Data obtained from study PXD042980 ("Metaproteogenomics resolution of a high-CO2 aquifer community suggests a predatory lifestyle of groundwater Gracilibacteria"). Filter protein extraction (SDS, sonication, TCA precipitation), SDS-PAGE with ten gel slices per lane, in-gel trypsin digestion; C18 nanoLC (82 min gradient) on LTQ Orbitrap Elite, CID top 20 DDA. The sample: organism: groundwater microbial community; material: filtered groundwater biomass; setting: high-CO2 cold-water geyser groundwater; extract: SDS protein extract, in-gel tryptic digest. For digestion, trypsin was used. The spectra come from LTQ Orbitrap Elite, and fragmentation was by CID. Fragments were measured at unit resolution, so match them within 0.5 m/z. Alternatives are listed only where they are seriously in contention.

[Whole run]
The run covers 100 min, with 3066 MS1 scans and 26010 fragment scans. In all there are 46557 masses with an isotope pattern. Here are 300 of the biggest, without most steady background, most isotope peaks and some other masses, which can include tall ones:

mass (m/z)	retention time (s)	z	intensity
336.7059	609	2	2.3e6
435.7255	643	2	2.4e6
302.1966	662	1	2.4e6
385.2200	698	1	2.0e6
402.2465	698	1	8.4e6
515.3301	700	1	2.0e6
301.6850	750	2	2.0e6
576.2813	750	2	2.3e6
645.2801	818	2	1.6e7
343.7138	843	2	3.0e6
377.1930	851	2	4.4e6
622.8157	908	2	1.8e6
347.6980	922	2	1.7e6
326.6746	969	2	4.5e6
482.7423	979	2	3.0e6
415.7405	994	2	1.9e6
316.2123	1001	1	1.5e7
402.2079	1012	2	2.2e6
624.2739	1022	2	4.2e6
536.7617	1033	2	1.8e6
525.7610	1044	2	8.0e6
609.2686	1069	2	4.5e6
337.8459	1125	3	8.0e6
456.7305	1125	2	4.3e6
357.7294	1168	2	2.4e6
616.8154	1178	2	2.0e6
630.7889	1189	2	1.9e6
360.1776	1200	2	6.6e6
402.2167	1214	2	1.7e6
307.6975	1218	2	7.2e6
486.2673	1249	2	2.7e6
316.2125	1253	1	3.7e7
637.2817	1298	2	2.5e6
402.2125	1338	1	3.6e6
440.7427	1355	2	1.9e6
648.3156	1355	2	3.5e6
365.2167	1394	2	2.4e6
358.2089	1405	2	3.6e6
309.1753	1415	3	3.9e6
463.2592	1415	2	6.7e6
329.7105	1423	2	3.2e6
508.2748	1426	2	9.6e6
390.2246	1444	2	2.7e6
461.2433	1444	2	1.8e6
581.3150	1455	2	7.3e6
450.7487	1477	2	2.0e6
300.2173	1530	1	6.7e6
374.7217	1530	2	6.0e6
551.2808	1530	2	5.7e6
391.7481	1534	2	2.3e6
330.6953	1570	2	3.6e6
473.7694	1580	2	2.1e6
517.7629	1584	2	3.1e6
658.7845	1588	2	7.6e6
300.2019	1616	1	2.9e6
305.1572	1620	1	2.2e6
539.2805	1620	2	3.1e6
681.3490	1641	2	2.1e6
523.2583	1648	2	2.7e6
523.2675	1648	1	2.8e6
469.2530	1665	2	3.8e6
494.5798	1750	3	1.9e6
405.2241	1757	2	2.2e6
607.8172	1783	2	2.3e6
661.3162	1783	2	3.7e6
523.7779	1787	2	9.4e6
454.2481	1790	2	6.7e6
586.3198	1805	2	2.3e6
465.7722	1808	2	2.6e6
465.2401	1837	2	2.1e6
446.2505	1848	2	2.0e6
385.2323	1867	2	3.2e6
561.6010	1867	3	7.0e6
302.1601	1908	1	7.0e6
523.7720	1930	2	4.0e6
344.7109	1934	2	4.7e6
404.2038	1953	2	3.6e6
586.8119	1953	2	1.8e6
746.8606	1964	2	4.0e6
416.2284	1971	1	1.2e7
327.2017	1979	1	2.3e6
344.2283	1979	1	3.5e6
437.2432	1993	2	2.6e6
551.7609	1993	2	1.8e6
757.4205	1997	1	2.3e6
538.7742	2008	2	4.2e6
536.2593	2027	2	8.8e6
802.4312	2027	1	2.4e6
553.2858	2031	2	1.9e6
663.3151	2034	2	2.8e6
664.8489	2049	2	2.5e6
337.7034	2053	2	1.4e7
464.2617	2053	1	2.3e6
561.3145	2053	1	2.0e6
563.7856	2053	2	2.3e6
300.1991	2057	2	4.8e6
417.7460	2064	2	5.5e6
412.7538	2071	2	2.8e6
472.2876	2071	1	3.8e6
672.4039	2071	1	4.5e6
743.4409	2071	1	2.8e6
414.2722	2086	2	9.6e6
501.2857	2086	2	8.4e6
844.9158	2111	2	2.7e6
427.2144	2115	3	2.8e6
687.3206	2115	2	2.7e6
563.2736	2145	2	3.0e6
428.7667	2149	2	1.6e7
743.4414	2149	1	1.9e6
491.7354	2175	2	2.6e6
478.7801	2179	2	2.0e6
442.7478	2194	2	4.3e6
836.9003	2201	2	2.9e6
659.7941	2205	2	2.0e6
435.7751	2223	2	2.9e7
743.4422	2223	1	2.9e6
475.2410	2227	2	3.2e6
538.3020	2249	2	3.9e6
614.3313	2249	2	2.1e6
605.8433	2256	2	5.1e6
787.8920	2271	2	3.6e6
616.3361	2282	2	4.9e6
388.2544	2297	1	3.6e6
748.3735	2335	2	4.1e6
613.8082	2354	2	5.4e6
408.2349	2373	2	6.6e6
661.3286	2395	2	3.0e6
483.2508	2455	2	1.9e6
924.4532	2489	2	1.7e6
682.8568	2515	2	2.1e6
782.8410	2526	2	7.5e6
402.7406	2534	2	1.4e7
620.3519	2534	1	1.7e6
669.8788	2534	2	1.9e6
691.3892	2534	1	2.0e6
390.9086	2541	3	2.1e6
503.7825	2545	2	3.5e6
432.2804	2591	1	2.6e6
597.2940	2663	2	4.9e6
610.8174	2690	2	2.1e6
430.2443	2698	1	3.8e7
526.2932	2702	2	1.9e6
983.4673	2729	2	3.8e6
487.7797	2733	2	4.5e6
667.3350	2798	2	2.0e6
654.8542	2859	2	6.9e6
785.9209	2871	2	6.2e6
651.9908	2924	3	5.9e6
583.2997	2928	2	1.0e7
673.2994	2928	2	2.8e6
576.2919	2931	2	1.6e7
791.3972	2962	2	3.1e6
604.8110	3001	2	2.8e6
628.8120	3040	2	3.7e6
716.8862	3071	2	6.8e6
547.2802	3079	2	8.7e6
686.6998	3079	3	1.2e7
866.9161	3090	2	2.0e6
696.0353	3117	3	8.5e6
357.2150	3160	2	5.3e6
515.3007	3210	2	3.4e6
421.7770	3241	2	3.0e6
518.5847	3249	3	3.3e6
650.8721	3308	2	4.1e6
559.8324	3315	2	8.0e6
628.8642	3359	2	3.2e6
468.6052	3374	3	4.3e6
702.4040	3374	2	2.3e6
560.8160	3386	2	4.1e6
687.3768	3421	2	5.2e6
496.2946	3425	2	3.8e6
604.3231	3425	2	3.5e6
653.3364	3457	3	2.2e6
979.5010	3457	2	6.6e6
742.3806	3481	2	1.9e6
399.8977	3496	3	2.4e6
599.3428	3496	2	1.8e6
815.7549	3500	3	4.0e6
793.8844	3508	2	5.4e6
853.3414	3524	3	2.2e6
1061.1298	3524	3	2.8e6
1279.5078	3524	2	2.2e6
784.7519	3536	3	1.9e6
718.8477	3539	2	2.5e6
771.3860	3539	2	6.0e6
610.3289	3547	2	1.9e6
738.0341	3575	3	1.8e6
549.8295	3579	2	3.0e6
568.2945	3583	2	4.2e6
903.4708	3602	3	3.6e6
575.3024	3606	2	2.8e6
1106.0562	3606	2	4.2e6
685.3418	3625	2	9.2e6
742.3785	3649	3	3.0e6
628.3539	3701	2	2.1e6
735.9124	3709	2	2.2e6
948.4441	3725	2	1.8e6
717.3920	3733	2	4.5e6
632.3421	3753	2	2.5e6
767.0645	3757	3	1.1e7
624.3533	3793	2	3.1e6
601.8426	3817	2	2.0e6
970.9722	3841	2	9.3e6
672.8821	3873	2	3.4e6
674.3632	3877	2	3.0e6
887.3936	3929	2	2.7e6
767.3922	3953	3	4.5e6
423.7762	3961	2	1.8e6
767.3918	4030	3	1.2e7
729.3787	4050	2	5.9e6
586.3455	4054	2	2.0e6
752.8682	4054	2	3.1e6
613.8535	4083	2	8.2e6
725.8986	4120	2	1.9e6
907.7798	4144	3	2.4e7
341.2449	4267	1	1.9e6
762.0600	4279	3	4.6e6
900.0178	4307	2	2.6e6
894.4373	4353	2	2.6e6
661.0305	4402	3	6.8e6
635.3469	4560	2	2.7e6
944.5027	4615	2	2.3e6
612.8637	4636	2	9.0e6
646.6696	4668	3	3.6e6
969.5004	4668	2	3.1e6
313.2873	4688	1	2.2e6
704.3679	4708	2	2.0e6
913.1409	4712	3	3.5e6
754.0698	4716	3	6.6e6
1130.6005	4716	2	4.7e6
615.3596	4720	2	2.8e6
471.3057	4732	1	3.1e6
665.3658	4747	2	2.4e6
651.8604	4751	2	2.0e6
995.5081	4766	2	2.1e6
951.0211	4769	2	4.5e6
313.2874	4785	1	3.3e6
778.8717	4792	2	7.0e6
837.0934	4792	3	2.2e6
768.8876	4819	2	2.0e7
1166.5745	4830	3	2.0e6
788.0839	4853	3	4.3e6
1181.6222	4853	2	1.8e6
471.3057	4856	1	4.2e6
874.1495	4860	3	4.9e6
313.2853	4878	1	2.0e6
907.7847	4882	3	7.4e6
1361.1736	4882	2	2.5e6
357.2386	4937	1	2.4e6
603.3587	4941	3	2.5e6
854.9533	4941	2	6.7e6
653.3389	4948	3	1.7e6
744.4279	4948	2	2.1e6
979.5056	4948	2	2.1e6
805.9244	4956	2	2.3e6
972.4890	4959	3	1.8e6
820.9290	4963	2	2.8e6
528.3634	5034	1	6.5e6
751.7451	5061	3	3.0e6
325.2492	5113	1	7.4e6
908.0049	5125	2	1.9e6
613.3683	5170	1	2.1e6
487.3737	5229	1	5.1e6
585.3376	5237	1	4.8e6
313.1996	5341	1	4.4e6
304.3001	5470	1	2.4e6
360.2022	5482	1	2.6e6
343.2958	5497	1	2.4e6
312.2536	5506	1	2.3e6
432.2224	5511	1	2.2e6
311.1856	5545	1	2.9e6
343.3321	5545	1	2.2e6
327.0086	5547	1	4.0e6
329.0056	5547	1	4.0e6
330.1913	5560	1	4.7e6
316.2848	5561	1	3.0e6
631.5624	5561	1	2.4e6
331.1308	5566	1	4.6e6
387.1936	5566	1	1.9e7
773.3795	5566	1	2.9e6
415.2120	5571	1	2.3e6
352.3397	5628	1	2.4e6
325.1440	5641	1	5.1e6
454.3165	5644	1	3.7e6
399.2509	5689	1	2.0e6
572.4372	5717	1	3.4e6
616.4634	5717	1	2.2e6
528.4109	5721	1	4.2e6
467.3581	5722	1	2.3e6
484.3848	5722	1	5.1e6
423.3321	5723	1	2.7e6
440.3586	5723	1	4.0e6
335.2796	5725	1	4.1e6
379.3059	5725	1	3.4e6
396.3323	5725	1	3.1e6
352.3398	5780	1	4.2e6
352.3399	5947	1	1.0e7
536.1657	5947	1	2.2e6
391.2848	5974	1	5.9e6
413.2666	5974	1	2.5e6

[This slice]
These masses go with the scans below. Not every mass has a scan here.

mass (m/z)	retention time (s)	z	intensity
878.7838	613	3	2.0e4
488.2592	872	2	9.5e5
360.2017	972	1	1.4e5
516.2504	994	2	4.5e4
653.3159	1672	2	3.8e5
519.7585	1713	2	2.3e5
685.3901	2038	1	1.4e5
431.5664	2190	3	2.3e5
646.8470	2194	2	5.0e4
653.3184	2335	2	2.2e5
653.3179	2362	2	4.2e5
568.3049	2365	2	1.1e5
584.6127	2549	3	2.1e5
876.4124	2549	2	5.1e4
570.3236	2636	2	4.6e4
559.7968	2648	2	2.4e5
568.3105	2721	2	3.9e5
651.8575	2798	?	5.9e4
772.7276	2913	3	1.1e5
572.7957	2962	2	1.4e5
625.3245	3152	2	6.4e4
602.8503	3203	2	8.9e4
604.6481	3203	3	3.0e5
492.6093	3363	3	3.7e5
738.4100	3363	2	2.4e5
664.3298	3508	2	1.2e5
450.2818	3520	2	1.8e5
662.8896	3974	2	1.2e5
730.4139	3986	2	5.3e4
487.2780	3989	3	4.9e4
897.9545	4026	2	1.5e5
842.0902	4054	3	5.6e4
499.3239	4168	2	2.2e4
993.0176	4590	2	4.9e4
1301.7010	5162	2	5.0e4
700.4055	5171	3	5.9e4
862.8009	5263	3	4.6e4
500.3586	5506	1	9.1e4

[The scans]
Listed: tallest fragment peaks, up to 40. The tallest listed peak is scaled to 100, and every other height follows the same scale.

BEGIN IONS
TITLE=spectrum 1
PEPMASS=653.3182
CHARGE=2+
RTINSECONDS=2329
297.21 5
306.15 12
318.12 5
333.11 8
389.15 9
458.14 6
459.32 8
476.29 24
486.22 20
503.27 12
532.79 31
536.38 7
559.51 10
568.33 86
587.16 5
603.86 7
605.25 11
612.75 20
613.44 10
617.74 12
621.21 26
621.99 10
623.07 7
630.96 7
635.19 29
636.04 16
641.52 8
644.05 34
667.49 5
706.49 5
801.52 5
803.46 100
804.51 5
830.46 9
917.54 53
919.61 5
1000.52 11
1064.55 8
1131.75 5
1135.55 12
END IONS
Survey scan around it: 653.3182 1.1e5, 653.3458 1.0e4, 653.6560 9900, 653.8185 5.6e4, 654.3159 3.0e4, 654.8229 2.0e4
Call: AVAM[Oxidation]NPTEGLMR (0.99)
Identified fragments: 803.46 [y7], 568.33 [y10(2+)], 917.54 [y8], 644.05 [precursor-H2O(2+)], 532.79 [y9(2+)], 476.29 [y4], 486.22 [b5-NH3], 1135.55 [y10], 617.74 [y11(2+)], 503.27 [b5], 306.15 [y2], 605.25 [y5], 1000.52 [b10], 559.51 [y10-H2O(2+)], 830.46 [b8], 389.15 [b4], 1064.55 [y9], 1131.75 [b11], 804.51 [y7 isotope], 706.49 [y6]

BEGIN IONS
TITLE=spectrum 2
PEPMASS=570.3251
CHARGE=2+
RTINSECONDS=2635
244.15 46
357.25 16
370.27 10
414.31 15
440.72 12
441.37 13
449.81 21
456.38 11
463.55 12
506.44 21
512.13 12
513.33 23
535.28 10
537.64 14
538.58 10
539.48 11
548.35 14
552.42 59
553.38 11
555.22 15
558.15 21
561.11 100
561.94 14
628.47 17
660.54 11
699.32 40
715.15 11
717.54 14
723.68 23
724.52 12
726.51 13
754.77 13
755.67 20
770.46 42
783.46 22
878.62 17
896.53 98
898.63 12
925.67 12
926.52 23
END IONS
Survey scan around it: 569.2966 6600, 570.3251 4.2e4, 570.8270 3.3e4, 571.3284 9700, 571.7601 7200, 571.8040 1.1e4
Call: AGLQAADVGIPK (0.99)
Identified fragments: 561.11 [precursor-H2O(2+)], 896.53 [b10], 244.15 [y2], 770.46 [y8], 699.32 [y7], 513.33 [y5], 783.46 [b9], 506.44 [y10(2+)], 449.81 [y9(2+)], 628.47 [y6], 357.25 [y3], 414.31 [y4], 726.51 [b8], 441.37 [b5], 898.63 [y9], 370.27 [b4]

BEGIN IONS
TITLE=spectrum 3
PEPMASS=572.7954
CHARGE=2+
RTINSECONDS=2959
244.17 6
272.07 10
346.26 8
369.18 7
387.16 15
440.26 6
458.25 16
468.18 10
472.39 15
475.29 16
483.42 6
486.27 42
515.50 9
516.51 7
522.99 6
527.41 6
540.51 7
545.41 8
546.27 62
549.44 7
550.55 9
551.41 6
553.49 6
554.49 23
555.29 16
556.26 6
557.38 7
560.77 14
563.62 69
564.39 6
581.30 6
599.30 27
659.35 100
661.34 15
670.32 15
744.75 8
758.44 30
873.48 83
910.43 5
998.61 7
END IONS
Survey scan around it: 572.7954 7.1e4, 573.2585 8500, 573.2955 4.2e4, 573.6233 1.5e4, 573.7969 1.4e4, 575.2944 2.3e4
Call: DGVDVLAEAGAK (0.99)
Identified fragments: 659.35 [y7], 873.48 [y9], 563.62 [precursor-H2O(2+)], 546.27 [y6], 486.27 [b5], 758.44 [y8], 599.30 [b6], 475.29 [y5], 458.25 [a5 or y5-NH3], 670.32 [b7], 387.16 [b4], 272.07 [b3], 468.18 [b5-H2O], 515.50 [y11(2+)], 346.26 [y4], 998.61 [b11], 369.18 [b4-H2O], 581.30 [b6-H2O], 244.17 [a3], 910.43 [b10-NH3]

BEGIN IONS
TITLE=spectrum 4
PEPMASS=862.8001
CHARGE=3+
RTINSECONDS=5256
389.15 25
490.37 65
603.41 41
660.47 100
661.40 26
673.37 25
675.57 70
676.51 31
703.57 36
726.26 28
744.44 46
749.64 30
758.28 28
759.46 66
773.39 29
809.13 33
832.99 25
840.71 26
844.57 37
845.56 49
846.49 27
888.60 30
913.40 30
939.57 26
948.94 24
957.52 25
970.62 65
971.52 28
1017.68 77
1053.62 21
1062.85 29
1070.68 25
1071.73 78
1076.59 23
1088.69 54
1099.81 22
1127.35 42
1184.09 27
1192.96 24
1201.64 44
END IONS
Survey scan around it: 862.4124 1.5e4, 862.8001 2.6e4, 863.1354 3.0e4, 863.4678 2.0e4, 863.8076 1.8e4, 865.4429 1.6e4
Call: AMLEDIAILTGGTVIAEEVGLTLEK (0.99)
Identified fragments: 660.47 [y6], 1071.73 [y21(2+) or b10], 1017.68 [y9], 759.46 [y7], 970.62 [b9], 490.37 [y4], 1088.69 [y10], 744.44 [b7], 1201.64 [y11], 603.41 [y5], 809.13 [y16(2+)], 888.60 [y8], 1062.85 [y21-H2O(2+)], 971.52 [b9 isotope], 661.40 [y6 isotope], 673.37 [b6], 957.52 [y19(2+)], 1070.68 [y10-H2O], 1192.96 [y23(2+)], 1099.81 [b22(2+)], 1053.62 [b10-H2O]

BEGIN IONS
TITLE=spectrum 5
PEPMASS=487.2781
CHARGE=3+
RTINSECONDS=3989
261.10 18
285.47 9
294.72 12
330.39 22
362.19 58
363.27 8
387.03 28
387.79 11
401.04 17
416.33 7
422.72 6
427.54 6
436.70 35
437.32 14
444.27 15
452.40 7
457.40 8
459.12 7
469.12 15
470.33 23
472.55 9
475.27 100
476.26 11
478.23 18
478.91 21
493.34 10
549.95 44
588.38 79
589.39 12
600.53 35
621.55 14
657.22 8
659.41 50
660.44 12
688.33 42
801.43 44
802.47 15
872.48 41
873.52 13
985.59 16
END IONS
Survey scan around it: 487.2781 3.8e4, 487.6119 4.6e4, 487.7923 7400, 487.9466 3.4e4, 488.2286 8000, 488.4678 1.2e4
Call: KAMLEDLAILTGGK (0.50); or KAMLEDIAILTGGK (0.50)
The sequence fits with Ile and with Leu.
Identified fragments (best match): 475.27 [y5], 588.38 [y6], 362.19 [y4], 659.41 [y7], 549.95 [b10(2+)], 801.43 [b7], 688.33 [b6], 872.48 [b8], 436.70 [b8(2+)], 600.53 [b11(2+)], 387.03 [y8(2+)], 330.39 [y7(2+)], 261.10 [y3], 985.59 [b9], 802.47 [b7 isotope], 444.27 [b4 or y9(2+)], 873.52 [b8 isotope], 294.72 [y6(2+)], 660.44 [y7 isotope], 589.39 [y6 isotope], 476.26 [y5 isotope], 493.34 [b9(2+)], 657.22 [b13(2+) or y13-H2O(2+)], 363.27 [y4 isotope], 416.33 [a4]

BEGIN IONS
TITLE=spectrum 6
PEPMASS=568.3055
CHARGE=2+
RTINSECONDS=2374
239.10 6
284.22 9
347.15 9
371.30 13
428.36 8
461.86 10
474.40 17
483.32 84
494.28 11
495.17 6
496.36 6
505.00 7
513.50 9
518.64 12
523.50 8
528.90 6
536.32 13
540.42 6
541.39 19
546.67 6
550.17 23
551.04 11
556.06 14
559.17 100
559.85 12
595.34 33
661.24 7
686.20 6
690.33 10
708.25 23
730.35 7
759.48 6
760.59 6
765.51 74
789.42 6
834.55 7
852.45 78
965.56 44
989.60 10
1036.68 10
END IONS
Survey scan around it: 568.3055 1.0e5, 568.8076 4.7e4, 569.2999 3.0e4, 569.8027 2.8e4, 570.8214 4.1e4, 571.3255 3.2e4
Call: VALSGLTM[Oxidation]AEK (0.99)
Identified fragments: 559.17 [precursor-H2O(2+)], 483.32 [y9(2+)], 852.45 [y8], 765.51 [y7], 965.56 [y9], 595.34 [y5], 541.39 [b6], 474.40 [y9-H2O(2+)], 371.30 [b4], 494.28 [y4], 690.33 [y6-H2O], 989.60 [b10], 1036.68 [y10], 347.15 [y3], 284.22 [b3], 523.50 [b6-H2O], 428.36 [b5], 834.55 [y8-H2O], 789.42 [b8]

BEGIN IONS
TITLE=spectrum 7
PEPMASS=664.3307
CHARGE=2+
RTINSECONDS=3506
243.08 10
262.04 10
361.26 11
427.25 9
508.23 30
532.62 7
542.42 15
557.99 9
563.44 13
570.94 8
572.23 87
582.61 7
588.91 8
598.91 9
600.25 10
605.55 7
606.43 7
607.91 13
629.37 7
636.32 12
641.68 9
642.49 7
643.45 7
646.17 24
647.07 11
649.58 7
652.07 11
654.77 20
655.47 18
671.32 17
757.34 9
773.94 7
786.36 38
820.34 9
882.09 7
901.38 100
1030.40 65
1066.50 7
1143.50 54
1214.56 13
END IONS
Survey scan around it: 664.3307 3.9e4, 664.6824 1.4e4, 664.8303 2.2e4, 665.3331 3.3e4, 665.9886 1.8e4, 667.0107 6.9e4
Call: IALEDDYFVSR (0.99)
Identified fragments: 901.38 [y7], 572.23 [y9(2+)], 1030.40 [y8], 1143.50 [y9], 786.36 [y6], 508.23 [y4], 655.47 [precursor-H2O(2+)], 671.32 [y5], 607.91 [y10(2+)], 563.44 [y9-H2O(2+)], 1214.56 [y10], 361.26 [y3], 262.04 [y2], 427.25 [b4], 820.34 [b7], 598.91 [y10-H2O(2+)], 629.37 [a6], 1066.50 [b9]

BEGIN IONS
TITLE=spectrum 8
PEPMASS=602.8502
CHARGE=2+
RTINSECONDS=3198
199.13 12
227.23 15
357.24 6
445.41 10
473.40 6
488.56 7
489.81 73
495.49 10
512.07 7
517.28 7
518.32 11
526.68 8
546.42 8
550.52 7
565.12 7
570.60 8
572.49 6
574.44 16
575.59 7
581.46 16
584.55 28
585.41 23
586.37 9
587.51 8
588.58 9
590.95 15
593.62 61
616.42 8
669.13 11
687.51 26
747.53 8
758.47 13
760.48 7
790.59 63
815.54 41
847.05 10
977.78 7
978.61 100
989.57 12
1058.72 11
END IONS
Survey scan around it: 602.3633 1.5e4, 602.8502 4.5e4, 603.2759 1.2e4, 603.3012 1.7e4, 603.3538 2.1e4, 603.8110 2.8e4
Call: ILYGALEQVAK (0.99)
Identified fragments: 978.61 [y9], 489.81 [y9(2+)], 593.62 [precursor-H2O(2+)], 815.54 [y8], 687.51 [y6], 574.44 [y5], 227.23 [b2], 758.47 [y7], 199.13 [a2], 518.32 [b5], 1058.72 [b10], 445.41 [y4], 546.42 [y10(2+)], 760.48 [b7], 575.59 [y5 isotope]

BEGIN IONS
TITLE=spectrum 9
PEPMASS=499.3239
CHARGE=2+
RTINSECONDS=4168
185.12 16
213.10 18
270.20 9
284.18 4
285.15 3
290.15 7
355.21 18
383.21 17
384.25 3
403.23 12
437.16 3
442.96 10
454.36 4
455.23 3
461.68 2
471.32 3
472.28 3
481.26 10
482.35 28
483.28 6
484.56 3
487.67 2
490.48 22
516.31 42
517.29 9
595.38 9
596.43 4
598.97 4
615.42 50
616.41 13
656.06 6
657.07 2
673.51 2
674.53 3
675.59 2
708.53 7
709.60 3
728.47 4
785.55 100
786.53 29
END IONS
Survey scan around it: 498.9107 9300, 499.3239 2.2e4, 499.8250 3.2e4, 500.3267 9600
Call: LVGLVLLDR (0.99)
Identified fragments: 785.55 [y7], 615.42 [y5], 516.31 [y4], 786.53 [y7 isotope], 482.35 [b5], 490.48 [precursor-H2O(2+)], 213.10 [b2], 383.21 [b4], 185.12 [a2], 616.41 [y5 isotope], 403.23 [y3], 442.96 [y8(2+)], 595.38 [b6], 517.29 [y4 isotope], 270.20 [b3], 708.53 [b7], 290.15 [y2], 483.28 [b5 isotope], 728.47 [y6], 454.36 [a5], 596.43 [b6 isotope], 384.25 [b4 isotope], 709.60 [b7 isotope]

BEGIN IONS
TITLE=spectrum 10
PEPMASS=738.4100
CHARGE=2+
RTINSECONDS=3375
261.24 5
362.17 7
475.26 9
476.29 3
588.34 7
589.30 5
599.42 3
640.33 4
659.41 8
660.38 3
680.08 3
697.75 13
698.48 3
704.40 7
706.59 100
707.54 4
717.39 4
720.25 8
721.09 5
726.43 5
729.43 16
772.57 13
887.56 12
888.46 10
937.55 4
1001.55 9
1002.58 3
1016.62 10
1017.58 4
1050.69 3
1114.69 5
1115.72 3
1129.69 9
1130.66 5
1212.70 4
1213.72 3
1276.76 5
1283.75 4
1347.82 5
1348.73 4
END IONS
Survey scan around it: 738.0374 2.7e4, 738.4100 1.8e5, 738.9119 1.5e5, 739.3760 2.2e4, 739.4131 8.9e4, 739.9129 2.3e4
Call: KAM[Oxidation]LEDLAILTGGK (0.50); or KAM[Oxidation]LEDIAILTGGK (0.50)
The sequence fits with Ile and with Leu.
Identified fragments (best match): 729.43 [precursor-H2O(2+)], 772.57 [y8], 887.56 [y9], 1016.62 [y10], 1001.55 [b9], 475.26 [y5], 1129.69 [y11], 659.41 [y7], 588.34 [y6], 704.40 [b6], 362.17 [y4], 1130.66 [y11 isotope], 589.30 [b5], 1347.82 [y13], 1276.76 [y12], 261.24 [y3], 1114.69 [b10], 1017.58 [y10 isotope], 1348.73 [y13 isotope], 660.38 [y7 isotope], 476.29 [y5 isotope], 1002.58 [b9 isotope], 1115.72 [b10 isotope]

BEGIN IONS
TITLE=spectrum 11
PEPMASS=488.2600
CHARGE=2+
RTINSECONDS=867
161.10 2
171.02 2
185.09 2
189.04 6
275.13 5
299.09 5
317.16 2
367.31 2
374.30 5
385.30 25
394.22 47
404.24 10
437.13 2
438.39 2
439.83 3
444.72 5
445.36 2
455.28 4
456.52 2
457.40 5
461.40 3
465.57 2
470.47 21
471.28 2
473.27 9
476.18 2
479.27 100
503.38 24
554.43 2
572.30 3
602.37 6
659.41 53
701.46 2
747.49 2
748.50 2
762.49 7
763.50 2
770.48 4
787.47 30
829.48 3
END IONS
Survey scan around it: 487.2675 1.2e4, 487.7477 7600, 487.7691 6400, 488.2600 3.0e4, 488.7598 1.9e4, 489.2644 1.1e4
Call: STQGVVEGAK (0.99)
Identified fragments: 479.27 [precursor-H2O(2+)], 659.41 [y7], 394.22 [y8(2+)], 787.47 [y8], 385.30 [y8-H2O(2+)], 503.38 [y5], 404.24 [y4], 473.27 [b5], 189.04 [b2], 602.37 [y6], 444.72 [y9(2+)], 275.13 [y3], 374.30 [b4], 299.09 [b3-H2O], 455.28 [b5-H2O], 770.48 [y8-NH3], 829.48 [b9], 572.30 [b6], 701.46 [b7], 317.16 [b3], 171.02 [b2-H2O], 161.10 [a2]

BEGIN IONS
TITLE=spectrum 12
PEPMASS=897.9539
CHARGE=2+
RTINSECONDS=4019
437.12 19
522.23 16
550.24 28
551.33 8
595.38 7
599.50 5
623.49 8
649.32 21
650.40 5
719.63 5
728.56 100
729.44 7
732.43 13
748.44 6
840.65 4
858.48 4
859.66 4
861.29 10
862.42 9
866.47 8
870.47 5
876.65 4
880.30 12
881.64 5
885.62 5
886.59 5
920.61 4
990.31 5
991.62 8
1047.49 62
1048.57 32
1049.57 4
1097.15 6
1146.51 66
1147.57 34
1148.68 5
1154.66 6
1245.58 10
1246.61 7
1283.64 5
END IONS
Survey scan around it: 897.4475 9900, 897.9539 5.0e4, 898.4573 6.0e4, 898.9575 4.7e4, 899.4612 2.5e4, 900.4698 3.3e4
Call: [Gln->pyro-Glu]-QLDPLVVGEEHYSVAR (0.99)
Identified fragments: 728.56 [y13(2+)], 1146.51 [y10], 1047.49 [y9], 1147.57 [y10 isotope], 1048.57 [y9 isotope], 550.24 [b5], 649.32 [b6], 437.12 [b4], 522.23 [a5], 732.43 [y6], 861.29 [y7], 1245.58 [y11], 623.49 [y11(2+)], 551.33 [b5 isotope], 1246.61 [y11 isotope], 595.38 [y5], 748.44 [b7], 650.40 [b6 isotope], 990.31 [y8]

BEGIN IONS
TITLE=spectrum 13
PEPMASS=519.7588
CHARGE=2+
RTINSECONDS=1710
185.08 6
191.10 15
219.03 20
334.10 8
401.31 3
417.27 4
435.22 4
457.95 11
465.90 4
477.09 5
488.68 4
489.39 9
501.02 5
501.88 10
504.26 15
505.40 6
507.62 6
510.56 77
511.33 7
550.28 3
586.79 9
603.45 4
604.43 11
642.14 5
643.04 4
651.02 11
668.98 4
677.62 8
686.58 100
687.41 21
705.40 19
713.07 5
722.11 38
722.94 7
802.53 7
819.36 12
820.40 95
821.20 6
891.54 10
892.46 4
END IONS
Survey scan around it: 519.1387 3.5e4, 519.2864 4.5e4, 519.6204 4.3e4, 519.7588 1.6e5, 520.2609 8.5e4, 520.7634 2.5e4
Call: FADTDTQIK (0.98)
Identified fragments: 820.40 [y7], 510.56 [precursor-H2O(2+)], 219.03 [b2], 705.40 [y6], 191.10 [a2], 604.43 [y5], 891.54 [y8], 489.39 [y4], 334.10 [b3], 802.53 [y7-H2O], 435.22 [b4], 417.27 [b4-H2O], 550.28 [b5]

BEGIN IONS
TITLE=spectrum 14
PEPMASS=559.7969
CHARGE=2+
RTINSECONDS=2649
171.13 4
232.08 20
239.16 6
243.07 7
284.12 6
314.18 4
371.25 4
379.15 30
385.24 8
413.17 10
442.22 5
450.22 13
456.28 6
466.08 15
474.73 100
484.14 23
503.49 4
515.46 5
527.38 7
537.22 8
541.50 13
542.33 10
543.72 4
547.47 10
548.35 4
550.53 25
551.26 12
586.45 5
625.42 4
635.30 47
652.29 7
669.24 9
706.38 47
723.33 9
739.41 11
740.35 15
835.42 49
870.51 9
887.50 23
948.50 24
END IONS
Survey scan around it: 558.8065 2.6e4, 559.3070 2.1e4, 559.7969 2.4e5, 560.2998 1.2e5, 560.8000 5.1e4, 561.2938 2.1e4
Call: AVIEAANAFGR (0.90)
Identified fragments: 474.73 [y9(2+)], 835.42 [y8], 635.30 [y6], 706.38 [y7], 379.15 [y3], 550.53 [precursor-H2O(2+)], 948.50 [y9], 484.14 [b5], 887.50 [b9], 232.08 [y2], 740.35 [b8], 450.22 [y4], 413.17 [b4], 723.33 [b8-NH3], 669.24 [b7], 537.22 [b6-H2O], 385.24 [a4], 527.38 [a6], 652.29 [b7-NH3], 284.12 [b3], 456.28 [a5], 171.13 [b2]

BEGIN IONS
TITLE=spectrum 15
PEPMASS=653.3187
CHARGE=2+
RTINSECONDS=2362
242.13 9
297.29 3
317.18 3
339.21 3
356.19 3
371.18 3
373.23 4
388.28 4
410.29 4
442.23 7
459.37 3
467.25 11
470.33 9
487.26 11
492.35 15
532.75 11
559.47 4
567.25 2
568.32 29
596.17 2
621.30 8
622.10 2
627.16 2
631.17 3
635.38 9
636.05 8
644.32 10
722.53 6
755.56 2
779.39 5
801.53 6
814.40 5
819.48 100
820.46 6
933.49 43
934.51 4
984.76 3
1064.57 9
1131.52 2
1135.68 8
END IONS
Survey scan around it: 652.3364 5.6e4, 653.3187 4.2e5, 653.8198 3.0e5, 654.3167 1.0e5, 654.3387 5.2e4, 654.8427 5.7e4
Same precursor as scan 1. A modification may sit on another residue here, which would move the fragments between the two sites. Recurring here: that scan's b11, y9, y9(2+), y10 and y10(2+).
Call: AVAMNPTEGLM[Oxidation]R (0.99)
Identified fragments: 819.48 [y7], 933.49 [y8], 568.32 [y10(2+)], 492.35 [y4], 487.26 [b5], 532.75 [y9(2+)], 467.25 [y8(2+)], 644.32 [precursor-H2O(2+)], 1064.57 [y9], 242.13 [b3], 470.33 [b5-NH3], 621.30 [y5], 1135.68 [y10], 801.53 [y7-H2O], 820.46 [y7 isotope], 722.53 [y6], 814.40 [b8], 373.23 [b4], 934.51 [y8 isotope], 410.29 [y7(2+)], 459.37 [a5], 356.19 [b4-NH3], 567.25 [b6-NH3], 1131.52 [b11]

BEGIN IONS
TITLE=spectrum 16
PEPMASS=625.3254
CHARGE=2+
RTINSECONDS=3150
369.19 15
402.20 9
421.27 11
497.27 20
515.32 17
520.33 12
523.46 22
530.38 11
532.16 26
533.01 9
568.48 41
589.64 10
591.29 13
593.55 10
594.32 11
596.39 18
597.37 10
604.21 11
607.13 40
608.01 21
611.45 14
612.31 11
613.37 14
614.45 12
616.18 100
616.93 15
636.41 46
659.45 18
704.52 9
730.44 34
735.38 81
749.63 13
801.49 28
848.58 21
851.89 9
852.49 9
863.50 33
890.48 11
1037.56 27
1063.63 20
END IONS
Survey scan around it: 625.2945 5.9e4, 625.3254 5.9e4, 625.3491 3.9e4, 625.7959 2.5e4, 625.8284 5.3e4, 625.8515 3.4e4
Call: VSDFAAEVAAAAK (0.99)
Identified fragments: 616.18 [precursor-H2O(2+)], 730.44 [y8], 801.49 [y9], 1063.63 [y11], 659.45 [y7], 591.29 [b6], 520.33 [b5], 421.27 [a4], 530.38 [y6], 890.48 [b9]

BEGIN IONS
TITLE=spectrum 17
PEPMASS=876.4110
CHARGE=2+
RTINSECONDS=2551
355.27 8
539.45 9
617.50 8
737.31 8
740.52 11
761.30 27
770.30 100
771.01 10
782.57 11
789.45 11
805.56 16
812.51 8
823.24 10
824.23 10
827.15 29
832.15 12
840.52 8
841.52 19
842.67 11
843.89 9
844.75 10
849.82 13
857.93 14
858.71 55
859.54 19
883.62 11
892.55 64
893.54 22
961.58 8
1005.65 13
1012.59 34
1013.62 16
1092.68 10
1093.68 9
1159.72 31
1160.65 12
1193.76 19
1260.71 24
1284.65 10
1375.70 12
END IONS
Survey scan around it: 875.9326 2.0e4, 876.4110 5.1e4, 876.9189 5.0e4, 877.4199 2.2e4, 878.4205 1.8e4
Call: VNYDTFETNEALHAK (0.99)
Identified fragments: 770.30 [y13(2+)], 1012.59 [y9], 1159.72 [y10], 827.15 [y14(2+)], 1260.71 [y11], 841.52 [a7], 1013.62 [y9 isotope], 1160.65 [y10 isotope], 1375.70 [y12], 740.52 [b6], 782.57 [y7], 883.62 [y8], 1284.65 [b11], 539.45 [y5], 355.27 [y3]

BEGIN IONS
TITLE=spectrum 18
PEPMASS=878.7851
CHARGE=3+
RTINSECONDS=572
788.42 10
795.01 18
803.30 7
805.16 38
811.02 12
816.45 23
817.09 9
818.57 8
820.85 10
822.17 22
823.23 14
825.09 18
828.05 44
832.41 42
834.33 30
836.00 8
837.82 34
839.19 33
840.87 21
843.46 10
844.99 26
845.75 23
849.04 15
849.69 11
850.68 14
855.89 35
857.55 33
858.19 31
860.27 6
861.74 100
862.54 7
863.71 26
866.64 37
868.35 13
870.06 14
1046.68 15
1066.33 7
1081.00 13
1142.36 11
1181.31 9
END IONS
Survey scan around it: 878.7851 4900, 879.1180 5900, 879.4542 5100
Call: unassigned

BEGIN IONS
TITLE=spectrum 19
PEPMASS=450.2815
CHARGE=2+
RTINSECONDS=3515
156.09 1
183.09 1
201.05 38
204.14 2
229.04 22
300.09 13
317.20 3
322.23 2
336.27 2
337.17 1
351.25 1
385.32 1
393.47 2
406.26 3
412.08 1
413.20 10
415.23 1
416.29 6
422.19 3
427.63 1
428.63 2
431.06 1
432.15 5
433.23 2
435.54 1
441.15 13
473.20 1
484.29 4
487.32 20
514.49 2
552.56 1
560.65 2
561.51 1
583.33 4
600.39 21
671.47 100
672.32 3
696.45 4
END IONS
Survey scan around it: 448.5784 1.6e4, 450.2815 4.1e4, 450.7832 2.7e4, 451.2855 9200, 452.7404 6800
Call: DIALAVIGK (0.99)
Identified fragments: 671.47 [y7], 201.05 [a2], 229.04 [b2], 600.39 [y6], 487.32 [y5], 300.09 [b3], 441.15 [precursor-H2O(2+)], 413.20 [b4], 416.29 [y4], 484.29 [b5], 696.45 [b7], 672.32 [y7 isotope], 317.20 [y3], 204.14 [y2], 336.27 [y7(2+)]

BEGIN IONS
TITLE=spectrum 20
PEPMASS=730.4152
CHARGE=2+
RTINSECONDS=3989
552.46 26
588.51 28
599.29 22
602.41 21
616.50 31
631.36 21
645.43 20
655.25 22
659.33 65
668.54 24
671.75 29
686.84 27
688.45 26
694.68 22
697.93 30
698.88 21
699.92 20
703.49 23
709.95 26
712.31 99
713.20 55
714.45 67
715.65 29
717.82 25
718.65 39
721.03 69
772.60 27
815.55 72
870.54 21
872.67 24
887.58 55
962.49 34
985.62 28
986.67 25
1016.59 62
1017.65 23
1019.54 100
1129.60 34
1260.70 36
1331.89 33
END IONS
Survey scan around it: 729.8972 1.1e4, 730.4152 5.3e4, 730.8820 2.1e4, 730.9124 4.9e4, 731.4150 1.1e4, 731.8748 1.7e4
Call: KAMLEDLAILTGGK (0.50); or KAMLEDIAILTGGK (0.50)
The sequence fits with Ile and with Leu.
Identified fragments (best match): 721.03 [precursor-H2O(2+)], 659.33 [y7], 1016.59 [y10], 887.58 [y9], 1260.70 [y12], 1129.60 [y11], 1331.89 [y13], 588.51 [y6], 985.62 [b9], 772.60 [y8], 688.45 [b6], 872.67 [b8], 1017.65 [y10 isotope], 870.54 [y9-NH3]

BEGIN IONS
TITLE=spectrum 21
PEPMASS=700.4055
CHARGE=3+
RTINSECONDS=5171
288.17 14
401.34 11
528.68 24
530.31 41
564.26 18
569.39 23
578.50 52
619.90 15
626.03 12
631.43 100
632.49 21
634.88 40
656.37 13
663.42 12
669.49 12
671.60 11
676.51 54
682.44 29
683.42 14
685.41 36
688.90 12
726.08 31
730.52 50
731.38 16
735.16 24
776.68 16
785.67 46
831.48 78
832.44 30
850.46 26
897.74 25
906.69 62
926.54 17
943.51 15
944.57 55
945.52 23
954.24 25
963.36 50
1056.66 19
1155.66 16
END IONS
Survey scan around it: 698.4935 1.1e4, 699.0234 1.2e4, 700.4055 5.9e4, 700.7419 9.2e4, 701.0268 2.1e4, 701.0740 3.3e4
Call: LREGVTATDLVLTVTELLR (0.99)
Identified fragments: 631.43 [y5], 831.48 [y7], 906.69 [b17(2+)], 944.57 [y8], 676.51 [b13-H2O(2+)], 578.50 [b11(2+)], 730.52 [y6], 963.36 [b18(2+)], 785.67 [b15(2+)], 530.31 [y4], 634.88 [b12(2+)], 685.41 [b13(2+)], 726.08 [b14-H2O(2+)], 832.44 [y7 isotope], 850.46 [b16(2+)], 897.74 [b17-H2O(2+)], 954.24 [b18-H2O(2+)], 528.68 [b10(2+)], 735.16 [b14(2+)], 945.52 [y8 isotope], 569.39 [b11-H2O(2+)], 632.49 [y5 isotope], 1056.66 [b10], 926.54 [y8-H2O], 731.38 [y6 isotope], 776.68 [b15-H2O(2+)], 1155.66 [b11], 943.51 [b9], 288.17 [y2], 656.37 [b6], 626.03 [b12-H2O(2+)], 401.34 [y3]

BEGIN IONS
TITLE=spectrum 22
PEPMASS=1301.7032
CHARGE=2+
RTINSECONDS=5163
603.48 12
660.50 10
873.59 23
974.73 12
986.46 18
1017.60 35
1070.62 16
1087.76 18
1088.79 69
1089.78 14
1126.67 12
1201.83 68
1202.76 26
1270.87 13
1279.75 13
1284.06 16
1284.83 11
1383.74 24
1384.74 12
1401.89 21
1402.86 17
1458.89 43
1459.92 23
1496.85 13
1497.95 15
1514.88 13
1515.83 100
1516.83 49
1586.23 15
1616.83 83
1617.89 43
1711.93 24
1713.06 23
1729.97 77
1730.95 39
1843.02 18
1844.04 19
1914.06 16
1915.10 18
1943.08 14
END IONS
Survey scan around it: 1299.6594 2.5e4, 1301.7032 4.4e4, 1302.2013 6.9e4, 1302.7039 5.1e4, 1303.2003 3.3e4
Compared with scan 4, this peptide measures about 16.01 Da heavier. Recurring here: scan 4's y5, y6, y9, y10 and y11. Moved by the same mass: scan 4's b9 to 986.46.
Call: AM[Oxidation]LEDIAILTGGTVIAEEVGLTLEK (0.99)
Identified fragments: 1515.83 [y15], 1616.83 [y16], 1729.97 [y17], 1088.79 [y10], 1201.83 [y11], 1516.83 [y15 isotope], 1458.89 [y14], 1617.89 [y16 isotope], 1730.95 [y17 isotope], 1017.60 [y9], 1202.76 [y11 isotope], 1383.74 [b14-H2O or y13-H2O], 1711.93 [y17-H2O], 1713.06 [y17-H2O isotope], 873.59 [b8], 1459.92 [y14 isotope], 1401.89 [y13 or b14], 1915.10 [y19 isotope], 986.46 [b9], 1087.76 [b10], 1843.02 [y18], 1914.06 [y19], 1070.62 [y10-H2O or b10-NH3], 1497.95 [y15-H2O], 1943.08 [b19], 1089.78 [y10 isotope], 1514.88 [b15], 1496.85 [b15-H2O], 603.48 [y5], 1126.67 [b11-H2O], 660.50 [y6]

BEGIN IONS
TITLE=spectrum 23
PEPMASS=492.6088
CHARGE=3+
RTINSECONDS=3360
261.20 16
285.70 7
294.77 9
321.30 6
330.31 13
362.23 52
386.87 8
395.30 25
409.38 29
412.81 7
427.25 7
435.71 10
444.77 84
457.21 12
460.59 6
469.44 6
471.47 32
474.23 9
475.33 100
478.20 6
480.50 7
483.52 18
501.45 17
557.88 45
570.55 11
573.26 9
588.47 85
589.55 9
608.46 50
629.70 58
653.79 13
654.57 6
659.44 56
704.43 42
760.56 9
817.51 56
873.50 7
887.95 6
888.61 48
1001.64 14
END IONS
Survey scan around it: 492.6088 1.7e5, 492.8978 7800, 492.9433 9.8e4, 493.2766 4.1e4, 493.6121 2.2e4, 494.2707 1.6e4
Call: KAM[Oxidation]LEDLAILTGGK (0.50); or KAM[Oxidation]LEDIAILTGGK (0.50)
The sequence fits with Ile and with Leu.
Identified fragments (best match): 475.33 [y5], 588.47 [y6], 817.51 [b7], 659.44 [y7], 362.23 [y4], 608.46 [b11(2+)], 888.61 [b8], 557.88 [b10(2+)], 704.43 [b6], 409.38 [b7(2+)], 501.45 [b9(2+)], 261.20 [y3], 1001.64 [b9], 330.31 [y7(2+)], 294.77 [y6(2+)], 589.55 [y6 isotope], 386.87 [y8(2+)], 321.30 [y7-H2O(2+)]

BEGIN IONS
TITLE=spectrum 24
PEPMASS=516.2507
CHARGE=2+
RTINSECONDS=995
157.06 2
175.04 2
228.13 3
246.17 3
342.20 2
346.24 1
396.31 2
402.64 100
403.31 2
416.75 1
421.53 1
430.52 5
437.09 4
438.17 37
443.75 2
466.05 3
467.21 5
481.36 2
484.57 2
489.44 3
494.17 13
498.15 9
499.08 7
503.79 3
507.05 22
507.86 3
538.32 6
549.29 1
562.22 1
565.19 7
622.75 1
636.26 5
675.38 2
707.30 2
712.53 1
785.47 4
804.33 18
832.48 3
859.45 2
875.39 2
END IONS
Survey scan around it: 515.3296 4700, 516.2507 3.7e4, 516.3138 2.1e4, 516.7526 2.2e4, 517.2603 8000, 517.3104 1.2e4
Call: GVAPAAAGM[Oxidation]DR (0.99)
Identified fragments: 402.64 [y8(2+)], 438.17 [y9(2+)], 507.05 [precursor-H2O(2+)], 804.33 [y8], 494.17 [y4], 565.19 [y5], 538.32 [b7], 636.26 [y6], 467.21 [b6], 437.09 [y3], 228.13 [b3], 396.31 [b5], 707.30 [y7]

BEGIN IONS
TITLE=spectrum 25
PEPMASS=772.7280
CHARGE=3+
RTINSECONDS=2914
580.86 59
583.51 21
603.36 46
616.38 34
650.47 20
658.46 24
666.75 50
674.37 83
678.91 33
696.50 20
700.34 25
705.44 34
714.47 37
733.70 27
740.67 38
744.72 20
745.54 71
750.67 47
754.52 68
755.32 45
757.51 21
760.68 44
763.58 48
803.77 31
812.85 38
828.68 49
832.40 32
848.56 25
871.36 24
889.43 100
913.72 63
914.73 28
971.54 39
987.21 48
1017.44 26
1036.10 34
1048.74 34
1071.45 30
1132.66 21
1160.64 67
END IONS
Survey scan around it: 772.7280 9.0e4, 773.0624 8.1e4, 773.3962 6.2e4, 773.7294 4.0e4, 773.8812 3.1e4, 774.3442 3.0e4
Call: IEVGKEN[Deamidated]TTIIDGAGAAADIEAR at M+1 (0.55); or IEVGKENTTIIDGAGAAADIEAR at M+2 (0.10)
Either deamidation, or the instrument picked a heavier isotope.
Identified fragments (best match): 674.37 [y6], 745.54 [y7], 750.67 [b15(2+)], 603.36 [y5], 1071.45 [b22(2+)]

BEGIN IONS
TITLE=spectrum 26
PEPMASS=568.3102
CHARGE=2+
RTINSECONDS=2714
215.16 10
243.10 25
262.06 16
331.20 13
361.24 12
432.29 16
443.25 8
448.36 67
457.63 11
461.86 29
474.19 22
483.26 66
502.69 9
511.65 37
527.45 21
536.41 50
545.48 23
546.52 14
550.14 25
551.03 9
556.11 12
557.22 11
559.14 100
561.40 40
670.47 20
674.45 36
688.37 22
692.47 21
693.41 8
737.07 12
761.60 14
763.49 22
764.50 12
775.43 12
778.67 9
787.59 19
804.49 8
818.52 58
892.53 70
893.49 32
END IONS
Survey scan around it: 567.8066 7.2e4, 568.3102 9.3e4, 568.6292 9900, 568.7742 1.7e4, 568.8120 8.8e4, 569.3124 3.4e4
Call: LGM[Oxidation]GSLLSVSR (0.99)
Identified fragments: 559.14 [precursor-H2O(2+)], 448.36 [y4], 483.26 [y9(2+)], 818.52 [y8], 561.40 [y5], 511.65 [y10(2+)], 674.45 [y6], 688.37 [b7], 670.47 [b7-H2O], 262.06 [y2], 761.60 [y7], 775.43 [b8], 361.24 [y3]

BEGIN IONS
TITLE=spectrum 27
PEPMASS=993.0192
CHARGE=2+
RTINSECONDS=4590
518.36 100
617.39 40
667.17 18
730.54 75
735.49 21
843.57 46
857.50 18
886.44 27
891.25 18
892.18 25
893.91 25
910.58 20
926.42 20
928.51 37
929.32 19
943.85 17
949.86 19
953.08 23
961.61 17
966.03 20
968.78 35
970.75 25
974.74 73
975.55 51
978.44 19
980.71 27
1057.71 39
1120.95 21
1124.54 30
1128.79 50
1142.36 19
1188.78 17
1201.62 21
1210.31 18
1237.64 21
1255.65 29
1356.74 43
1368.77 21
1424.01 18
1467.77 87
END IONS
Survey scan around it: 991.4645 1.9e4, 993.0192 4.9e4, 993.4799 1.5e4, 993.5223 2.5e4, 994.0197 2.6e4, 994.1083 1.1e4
Call: DAGVTNADIADVILVGGQTR (0.90)
Identified fragments: 518.36 [y5], 1467.77 [b15], 730.54 [y7], 1128.79 [y11], 843.57 [y8], 1356.74 [y13], 617.39 [y6], 1057.71 [y10], 928.51 [b10], 1124.54 [b12-H2O], 1255.65 [b13], 1368.77 [b14], 1237.64 [b13-H2O], 910.58 [b10-H2O], 929.32 [b10 isotope], 857.50 [b9], 891.25 [y18-H2O(2+)]

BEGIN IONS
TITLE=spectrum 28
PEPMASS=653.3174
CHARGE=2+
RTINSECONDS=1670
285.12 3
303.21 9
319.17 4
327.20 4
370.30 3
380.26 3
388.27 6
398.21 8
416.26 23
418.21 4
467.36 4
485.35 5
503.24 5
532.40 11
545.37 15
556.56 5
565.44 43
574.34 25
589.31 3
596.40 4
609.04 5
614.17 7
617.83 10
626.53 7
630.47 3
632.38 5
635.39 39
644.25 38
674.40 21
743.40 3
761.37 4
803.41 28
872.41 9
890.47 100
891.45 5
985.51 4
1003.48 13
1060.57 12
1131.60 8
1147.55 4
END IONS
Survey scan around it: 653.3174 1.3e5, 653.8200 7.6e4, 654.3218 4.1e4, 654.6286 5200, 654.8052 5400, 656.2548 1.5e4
Call: ASSGLSEEEIQR (0.99)
Identified fragments: 890.47 [y7], 565.44 [y10-H2O(2+)], 644.25 [precursor-H2O(2+)], 803.41 [y6], 574.34 [y10(2+)], 416.26 [b5 or y3], 674.40 [y5], 545.37 [y4], 1003.48 [b10 or y8], 1060.57 [y9], 617.83 [y11(2+)], 303.21 [b4 or y2], 872.41 [b9-H2O or y7-H2O], 1131.60 [b11], 398.21 [b5-H2O], 388.27 [a5], 485.35 [b6-H2O], 632.38 [b7], 891.45 [y7 isotope], 503.24 [b6], 761.37 [b8], 1147.55 [y10], 285.12 [b4-H2O], 743.40 [b8-H2O]

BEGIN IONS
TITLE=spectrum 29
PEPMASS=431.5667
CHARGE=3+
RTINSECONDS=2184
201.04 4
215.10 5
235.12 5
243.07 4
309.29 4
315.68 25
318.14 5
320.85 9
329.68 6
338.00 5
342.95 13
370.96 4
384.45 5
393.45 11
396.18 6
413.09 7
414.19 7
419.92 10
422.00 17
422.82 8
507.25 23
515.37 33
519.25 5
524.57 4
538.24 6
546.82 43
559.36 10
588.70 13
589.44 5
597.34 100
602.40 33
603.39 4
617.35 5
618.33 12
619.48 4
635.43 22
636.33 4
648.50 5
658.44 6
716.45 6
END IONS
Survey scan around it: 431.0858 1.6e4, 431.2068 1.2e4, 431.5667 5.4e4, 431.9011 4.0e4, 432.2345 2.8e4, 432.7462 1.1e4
Call: VTKDDVQNFVK (0.99)
Identified fragments: 597.34 [y10(2+)], 546.82 [y9(2+)], 515.37 [b9-H2O(2+)], 507.25 [y4], 635.43 [y5], 618.33 [y5-NH3], 393.45 [y3], 559.36 [b5], 320.85 [b6-H2O(2+)], 658.44 [b6], 524.57 [b9(2+)], 619.48 [y5-NH3 isotope], 636.33 [y5 isotope]

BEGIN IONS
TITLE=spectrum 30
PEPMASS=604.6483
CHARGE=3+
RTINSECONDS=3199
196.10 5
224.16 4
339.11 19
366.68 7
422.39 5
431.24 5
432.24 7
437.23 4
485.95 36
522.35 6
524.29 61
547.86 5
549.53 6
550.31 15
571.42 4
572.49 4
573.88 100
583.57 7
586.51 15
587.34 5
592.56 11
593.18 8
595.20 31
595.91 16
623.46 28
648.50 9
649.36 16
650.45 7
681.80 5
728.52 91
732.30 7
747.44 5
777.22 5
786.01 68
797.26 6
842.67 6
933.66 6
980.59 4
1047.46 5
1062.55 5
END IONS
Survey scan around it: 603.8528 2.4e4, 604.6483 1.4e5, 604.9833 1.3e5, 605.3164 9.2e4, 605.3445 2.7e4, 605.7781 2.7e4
Against scan 12, this peptide measures about 17.03 Da heavier. Recurring here: scan 12's y5, y6, y9, y11(2+) and y13(2+).
Call: QLDPLVVGEEHYSVAR (0.99)
Identified fragments: 573.88 [y10(2+)], 728.52 [y13(2+)], 786.01 [y14(2+)], 524.29 [y9(2+)], 485.95 [y13(3+)], 595.20 [y5], 623.46 [y11(2+)], 339.11 [b3-H2O], 649.36 [b6-NH3], 550.31 [b5-NH3], 648.50 [b6-H2O], 732.30 [y6], 432.24 [y4], 650.45 [b6-NH3 isotope], 366.68 [y6(2+)], 842.67 [y15(2+)], 431.24 [y7(2+)], 747.44 [b7-H2O], 1047.46 [y9], 1062.55 [b10-H2O], 681.80 [b12-H2O(2+)], 224.16 [b2-H2O], 437.23 [b4-NH3]

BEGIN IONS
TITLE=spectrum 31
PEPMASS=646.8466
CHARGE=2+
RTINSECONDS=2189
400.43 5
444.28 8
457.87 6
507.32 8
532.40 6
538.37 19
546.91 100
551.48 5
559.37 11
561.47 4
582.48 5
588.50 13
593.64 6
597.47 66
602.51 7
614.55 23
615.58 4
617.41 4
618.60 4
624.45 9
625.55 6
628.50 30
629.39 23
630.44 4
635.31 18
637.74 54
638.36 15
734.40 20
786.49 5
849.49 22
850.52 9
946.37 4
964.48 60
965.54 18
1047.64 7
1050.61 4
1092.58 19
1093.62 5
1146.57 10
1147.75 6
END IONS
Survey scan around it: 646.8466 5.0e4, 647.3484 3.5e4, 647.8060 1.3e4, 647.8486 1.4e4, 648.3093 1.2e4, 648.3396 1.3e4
Same neutral mass as scan 29, at another charge and at about the same time. Shared peaks include scan 29's b5, y4, y5, y9(2+) and y10(2+).
Call: VTKDDVQNFVK (0.99)
Identified fragments: 546.91 [y9(2+)], 597.47 [y10(2+)], 964.48 [y8], 637.74 [precursor-H2O(2+)], 849.49 [y7], 734.40 [y6], 1092.58 [y9], 965.54 [y8 isotope], 635.31 [y5], 588.50 [y10-H2O(2+)], 559.37 [b5], 1146.57 [b10], 850.52 [y7 isotope], 444.28 [b4], 507.32 [y4], 1047.64 [b9], 1147.75 [b10 isotope], 1093.62 [y9 isotope], 786.49 [b7], 617.41 [y5-H2O]

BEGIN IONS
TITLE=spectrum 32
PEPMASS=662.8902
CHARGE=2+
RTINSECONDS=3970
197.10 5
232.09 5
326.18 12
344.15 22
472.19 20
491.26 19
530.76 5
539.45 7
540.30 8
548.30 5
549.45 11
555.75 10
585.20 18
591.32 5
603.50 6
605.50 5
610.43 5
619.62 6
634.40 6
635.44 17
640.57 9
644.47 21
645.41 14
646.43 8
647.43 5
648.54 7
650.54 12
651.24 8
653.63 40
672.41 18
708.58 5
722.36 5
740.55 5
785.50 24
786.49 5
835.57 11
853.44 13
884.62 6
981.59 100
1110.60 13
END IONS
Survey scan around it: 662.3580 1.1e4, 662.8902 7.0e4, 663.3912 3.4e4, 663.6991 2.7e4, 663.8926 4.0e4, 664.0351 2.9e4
Call: LTEPVLSLKPLD (0.99)
Identified fragments: 981.59 [y9], 653.63 [precursor-H2O(2+)], 785.50 [y7], 344.15 [y3 or b3], 472.19 [y4], 491.26 [y9(2+) or b9(2+)], 585.20 [y5], 672.41 [y6], 635.44 [b6-H2O], 853.44 [b8], 1110.60 [y10], 326.18 [b3-H2O or y3-H2O], 835.57 [b8-H2O], 555.75 [y10(2+)], 540.30 [b5], 884.62 [y8], 722.36 [b7-H2O], 740.55 [b7], 786.49 [y7 isotope], 197.10 [b2-H2O]

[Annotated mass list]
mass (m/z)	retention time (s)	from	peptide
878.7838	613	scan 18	unknown
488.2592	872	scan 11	STQGVVEGAK
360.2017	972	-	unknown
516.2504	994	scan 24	GVAPAAAGM[Oxidation]DR
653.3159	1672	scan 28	ASSGLSEEEIQR
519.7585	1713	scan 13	FADTDTQIK
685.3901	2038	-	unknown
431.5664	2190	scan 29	VTKDDVQNFVK
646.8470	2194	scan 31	VTKDDVQNFVK
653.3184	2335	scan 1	AVAM[Oxidation]NPTEGLMR
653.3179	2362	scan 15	AVAMNPTEGLM[Oxidation]R
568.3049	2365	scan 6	VALSGLTM[Oxidation]AEK
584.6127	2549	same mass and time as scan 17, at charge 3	VNYDTFETNEALHAK
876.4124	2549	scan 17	VNYDTFETNEALHAK
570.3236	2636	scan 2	AGLQAADVGIPK
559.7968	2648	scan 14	AVIEAANAFGR
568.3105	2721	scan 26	LGM[Oxidation]GSLLSVSR
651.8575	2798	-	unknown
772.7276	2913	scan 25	IEVGKEN[Deamidated]TTIIDGAGAAADIEAR at M+1 (uncertain)
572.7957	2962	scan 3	DGVDVLAEAGAK
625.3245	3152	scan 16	VSDFAAEVAAAAK
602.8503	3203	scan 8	ILYGALEQVAK
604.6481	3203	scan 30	QLDPLVVGEEHYSVAR
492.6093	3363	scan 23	KAM[Oxidation]LEDLAILTGGK (I or L uncertain)
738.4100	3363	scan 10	KAM[Oxidation]LEDLAILTGGK (I or L uncertain)
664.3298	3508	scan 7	IALEDDYFVSR
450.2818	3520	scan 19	DIALAVIGK
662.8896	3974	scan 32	LTEPVLSLKPLD
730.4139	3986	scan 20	KAMLEDLAILTGGK (I or L uncertain)
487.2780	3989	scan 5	KAMLEDLAILTGGK (I or L uncertain)
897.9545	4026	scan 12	[Gln->pyro-Glu]-QLDPLVVGEEHYSVAR
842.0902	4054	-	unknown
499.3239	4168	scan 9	LVGLVLLDR
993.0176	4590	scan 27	DAGVTNADIADVILVGGQTR
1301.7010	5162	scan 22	AM[Oxidation]LEDIAILTGGTVIAEEVGLTLEK
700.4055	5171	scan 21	LREGVTATDLVLTVTELLR
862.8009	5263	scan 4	AMLEDIAILTGGTVIAEEVGLTLEK
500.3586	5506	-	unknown